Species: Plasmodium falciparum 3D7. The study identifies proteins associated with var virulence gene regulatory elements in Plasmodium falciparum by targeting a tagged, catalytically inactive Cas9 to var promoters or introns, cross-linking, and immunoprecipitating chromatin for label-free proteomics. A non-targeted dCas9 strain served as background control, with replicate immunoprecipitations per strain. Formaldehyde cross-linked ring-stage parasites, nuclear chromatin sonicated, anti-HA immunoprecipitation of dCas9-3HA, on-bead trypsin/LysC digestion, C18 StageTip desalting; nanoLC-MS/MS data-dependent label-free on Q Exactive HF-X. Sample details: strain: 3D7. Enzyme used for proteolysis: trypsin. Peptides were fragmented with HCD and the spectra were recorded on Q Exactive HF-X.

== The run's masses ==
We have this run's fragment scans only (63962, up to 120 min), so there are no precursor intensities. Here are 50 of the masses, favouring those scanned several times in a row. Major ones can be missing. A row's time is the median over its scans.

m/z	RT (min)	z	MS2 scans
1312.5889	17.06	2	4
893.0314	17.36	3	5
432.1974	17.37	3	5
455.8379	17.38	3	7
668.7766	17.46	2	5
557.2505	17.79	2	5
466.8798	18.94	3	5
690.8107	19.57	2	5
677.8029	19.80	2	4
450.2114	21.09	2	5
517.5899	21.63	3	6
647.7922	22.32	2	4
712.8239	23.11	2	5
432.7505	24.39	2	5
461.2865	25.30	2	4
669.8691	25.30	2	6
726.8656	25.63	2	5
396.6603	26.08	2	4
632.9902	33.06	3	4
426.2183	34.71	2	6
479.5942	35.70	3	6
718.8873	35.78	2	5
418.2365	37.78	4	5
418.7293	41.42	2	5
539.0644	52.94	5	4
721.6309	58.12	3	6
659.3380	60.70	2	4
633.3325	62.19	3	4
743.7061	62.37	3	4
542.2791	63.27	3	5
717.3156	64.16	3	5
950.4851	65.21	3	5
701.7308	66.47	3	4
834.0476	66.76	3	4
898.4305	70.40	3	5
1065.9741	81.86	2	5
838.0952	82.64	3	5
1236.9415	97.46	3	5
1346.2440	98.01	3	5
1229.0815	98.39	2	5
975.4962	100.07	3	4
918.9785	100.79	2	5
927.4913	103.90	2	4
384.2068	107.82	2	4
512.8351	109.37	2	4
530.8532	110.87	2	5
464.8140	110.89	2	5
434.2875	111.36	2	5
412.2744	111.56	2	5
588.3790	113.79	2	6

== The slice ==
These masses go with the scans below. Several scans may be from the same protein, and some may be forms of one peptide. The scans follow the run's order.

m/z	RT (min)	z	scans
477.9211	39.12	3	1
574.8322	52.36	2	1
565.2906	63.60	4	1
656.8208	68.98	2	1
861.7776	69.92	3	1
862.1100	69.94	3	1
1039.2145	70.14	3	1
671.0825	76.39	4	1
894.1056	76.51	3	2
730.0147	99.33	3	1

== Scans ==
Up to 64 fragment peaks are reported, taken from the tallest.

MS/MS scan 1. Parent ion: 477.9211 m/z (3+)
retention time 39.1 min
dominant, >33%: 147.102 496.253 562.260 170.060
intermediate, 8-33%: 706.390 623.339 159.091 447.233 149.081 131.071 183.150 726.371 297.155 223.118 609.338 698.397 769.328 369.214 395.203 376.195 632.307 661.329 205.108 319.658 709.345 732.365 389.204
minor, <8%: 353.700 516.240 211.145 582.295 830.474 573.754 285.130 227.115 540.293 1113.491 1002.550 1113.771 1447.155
Top hit: unknown

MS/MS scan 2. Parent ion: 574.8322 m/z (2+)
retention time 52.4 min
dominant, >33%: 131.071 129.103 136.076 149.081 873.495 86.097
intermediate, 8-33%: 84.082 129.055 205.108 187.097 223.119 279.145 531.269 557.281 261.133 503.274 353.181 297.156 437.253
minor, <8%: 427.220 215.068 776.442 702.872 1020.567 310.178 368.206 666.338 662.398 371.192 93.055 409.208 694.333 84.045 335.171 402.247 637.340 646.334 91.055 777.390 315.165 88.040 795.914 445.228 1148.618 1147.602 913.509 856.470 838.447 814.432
Top hit: KFPNLFINR, probability 99%
Interpreted peaks:
84.082,imm K-NH3
86.097,imm L/I
402.247,y3
437.253,y7++
662.398,y5
776.442,y6
856.470,y7-NH3
873.495,y7
1020.567,y8

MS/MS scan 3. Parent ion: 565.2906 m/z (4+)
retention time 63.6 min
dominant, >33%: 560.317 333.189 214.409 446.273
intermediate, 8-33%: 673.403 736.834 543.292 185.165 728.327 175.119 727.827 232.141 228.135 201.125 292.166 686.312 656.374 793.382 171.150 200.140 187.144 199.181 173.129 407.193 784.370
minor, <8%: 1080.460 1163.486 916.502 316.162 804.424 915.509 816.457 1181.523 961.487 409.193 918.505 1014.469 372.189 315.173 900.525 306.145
Top hit: YKDLGNGEHLEDTILNITGR, probability 99%
Interpreted peaks:
175.119,y1
200.140,internal LN-CO
228.135,internal LN
232.141,y2
292.166,b2
316.162,y3-NH3
333.189,y3
407.193,b3
446.273,y4
543.292,y5-NH3
560.317,y5
656.374,y6-NH3
673.403,y6
686.312,b12++
727.827,b13-H2O++
728.327,b13-NH3++
736.834,b13++
784.370,b14-H2O++
793.382,b14++
1014.469,b9

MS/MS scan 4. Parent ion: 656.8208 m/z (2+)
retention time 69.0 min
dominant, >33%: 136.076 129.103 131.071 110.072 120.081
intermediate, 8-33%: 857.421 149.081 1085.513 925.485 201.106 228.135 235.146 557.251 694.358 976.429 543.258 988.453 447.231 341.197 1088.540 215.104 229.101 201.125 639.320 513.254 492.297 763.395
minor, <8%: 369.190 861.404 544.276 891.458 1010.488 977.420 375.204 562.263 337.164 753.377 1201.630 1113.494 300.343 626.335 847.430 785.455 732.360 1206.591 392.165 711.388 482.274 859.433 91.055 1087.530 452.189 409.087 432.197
Top hit: INPMYSDLFGR, probability 85%
Interpreted peaks:
120.081,imm F
136.076,imm Y
228.135,b2
392.165,internal PMY
492.297,y4
543.258,y9++
694.358,y6
857.421,y7
988.453,y8
1085.513,y9

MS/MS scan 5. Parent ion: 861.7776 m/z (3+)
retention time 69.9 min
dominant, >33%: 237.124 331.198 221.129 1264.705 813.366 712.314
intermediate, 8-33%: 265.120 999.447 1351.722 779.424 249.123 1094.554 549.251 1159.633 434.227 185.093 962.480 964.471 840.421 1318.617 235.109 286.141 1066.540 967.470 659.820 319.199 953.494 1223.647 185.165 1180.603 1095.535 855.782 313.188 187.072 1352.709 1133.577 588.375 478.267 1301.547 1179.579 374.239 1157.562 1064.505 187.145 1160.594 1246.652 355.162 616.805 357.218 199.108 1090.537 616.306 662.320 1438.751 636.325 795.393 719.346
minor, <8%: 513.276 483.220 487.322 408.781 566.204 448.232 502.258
Top hit: TYSSGIKDLEHSPTLINFTFPSK via the M+1 peak, probability 90%
Interpreted peaks:
237.124,a2
265.120,b2
286.141,internal SPT
313.188,y3-H2O
331.198,y3
478.267,y4
616.306,b11++
616.805,b11++ 13C
659.820,b12++
840.421,y7
855.782,precursor-NH3+++
953.494,y8
1066.540,a10
1094.554,b10
1264.705,y11
1318.617,b12
1351.722,y12

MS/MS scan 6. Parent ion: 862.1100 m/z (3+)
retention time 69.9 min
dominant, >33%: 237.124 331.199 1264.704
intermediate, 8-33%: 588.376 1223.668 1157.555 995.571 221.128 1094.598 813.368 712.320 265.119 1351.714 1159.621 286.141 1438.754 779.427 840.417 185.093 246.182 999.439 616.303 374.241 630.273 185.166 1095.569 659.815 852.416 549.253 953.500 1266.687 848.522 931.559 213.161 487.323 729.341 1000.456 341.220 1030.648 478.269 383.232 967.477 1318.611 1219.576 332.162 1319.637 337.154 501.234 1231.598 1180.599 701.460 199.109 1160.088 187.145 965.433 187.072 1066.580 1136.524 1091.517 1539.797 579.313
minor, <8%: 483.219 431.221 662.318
Top hit: TYSSGIKDLEHSPTLINFTFPSK via the M+2 peak, probability 90%
Interpreted peaks:
237.124,a2
265.119,b2
286.141,internal SPT
331.199,y3
332.162,internal FPS
341.220,internal LIN
478.269,y4
579.313,y5
616.303,b11++
659.815,b12++
840.417,y7
852.416,b8
953.500,y8
1066.580,y9
1159.621,y21++
1231.598,b11
1264.704,y11
1318.611,b12
1351.714,y12

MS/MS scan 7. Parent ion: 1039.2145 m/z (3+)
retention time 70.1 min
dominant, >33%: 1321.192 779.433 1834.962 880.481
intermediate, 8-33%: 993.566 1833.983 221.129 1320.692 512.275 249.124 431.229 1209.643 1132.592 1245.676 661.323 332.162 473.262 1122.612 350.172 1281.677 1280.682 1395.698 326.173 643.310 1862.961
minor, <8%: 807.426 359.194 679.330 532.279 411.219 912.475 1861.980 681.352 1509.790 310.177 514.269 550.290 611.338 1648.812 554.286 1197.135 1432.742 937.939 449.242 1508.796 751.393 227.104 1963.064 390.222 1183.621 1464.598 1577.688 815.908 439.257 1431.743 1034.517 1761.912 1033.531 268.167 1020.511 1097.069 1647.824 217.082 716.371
Top hit: no reliable match

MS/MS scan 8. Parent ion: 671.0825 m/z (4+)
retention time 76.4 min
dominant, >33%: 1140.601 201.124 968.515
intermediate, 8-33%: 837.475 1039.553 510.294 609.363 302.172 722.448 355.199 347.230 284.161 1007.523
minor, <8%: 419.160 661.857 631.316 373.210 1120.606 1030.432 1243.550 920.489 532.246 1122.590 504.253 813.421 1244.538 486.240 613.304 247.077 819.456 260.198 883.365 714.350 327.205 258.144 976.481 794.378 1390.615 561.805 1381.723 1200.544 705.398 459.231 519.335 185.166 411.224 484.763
Top hit: AVEYFRGDDFVNFLSTNGEMLKK via the M+1 peak, probability 90%
Interpreted peaks:
519.335,y4
705.398,y6
920.489,y8
1007.523,y9
1120.606,y10
1200.544,b10
1381.723,y12

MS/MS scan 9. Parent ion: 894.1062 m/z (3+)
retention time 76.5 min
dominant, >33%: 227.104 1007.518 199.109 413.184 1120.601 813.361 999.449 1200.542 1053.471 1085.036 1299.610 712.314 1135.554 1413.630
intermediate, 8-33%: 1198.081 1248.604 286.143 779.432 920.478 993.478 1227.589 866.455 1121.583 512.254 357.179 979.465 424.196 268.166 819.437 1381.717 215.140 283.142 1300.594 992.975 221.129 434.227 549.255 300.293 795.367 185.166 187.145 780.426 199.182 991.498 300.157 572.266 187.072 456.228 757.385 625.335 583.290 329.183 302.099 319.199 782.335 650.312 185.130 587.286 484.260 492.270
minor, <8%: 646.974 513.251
Top hit: AVEYFRGDDFVNFLSTNGEMLKK, probability 90%
Interpreted peaks:
300.157,b3
625.335,y11-H2O++
650.312,b11++
819.437,y7
920.478,y8
979.465,b17-H2O++
1007.518,y9
1053.471,b9
1120.601,y10
1200.542,b10
1299.610,b11
1381.717,y12
1413.630,b12

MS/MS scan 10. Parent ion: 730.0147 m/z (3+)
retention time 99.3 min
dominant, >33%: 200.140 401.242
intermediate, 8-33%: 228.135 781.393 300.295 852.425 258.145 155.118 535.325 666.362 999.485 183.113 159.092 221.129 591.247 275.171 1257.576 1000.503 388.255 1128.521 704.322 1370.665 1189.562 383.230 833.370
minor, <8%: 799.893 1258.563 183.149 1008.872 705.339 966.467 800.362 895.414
Top hit: NLSDMKEIEEFADMFIQK, probability 99%
Interpreted peaks:
200.140,a2
228.135,b2
258.145,y2-NH3
275.171,y2
388.255,y3
535.325,y4
666.362,y5
704.322,b12++
781.393,y6
800.362,b7-H2O
852.425,y7
999.485,y8
1128.521,y9
1189.562,b10
1257.576,y10
1370.665,y11

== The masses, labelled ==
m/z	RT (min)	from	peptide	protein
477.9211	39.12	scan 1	unassigned	-
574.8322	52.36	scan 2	KFPNLFINR	Translocation protein SEC62 (Q8IL86)
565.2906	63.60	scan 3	YKDLGNGEHLEDTILNITGR	Lysine--tRNA ligase (Q8IDJ8)
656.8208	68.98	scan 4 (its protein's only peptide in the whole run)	INPMYSDLFGR	Uncharacterized protein (Q8I3P2) (rests on one peptide)
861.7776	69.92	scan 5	TYSSGIKDLEHSPTLINFTFPSK via the M+1 peak	Regulator of chromosome condensation, putative (C0H4M6)
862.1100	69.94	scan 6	TYSSGIKDLEHSPTLINFTFPSK via the M+2 peak	Regulator of chromosome condensation, putative (C0H4M6)
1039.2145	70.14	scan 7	unassigned	-
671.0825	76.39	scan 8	AVEYFRGDDFVNFLSTNGEMLKK via the M+1 peak	Translocation protein SEC62 (Q8IL86)
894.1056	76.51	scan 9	AVEYFRGDDFVNFLSTNGEMLKK	Translocation protein SEC62 (Q8IL86)
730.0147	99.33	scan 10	NLSDMKEIEEFADMFIQK	Translocation protein SEC62 (Q8IL86)

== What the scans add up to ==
- Scans 2, 8, 9 and 10: 3 peptides of Translocation protein SEC62 (PF3D7_1438100, Q8IL86). These scans cover residues 36-85 of its 377 residues.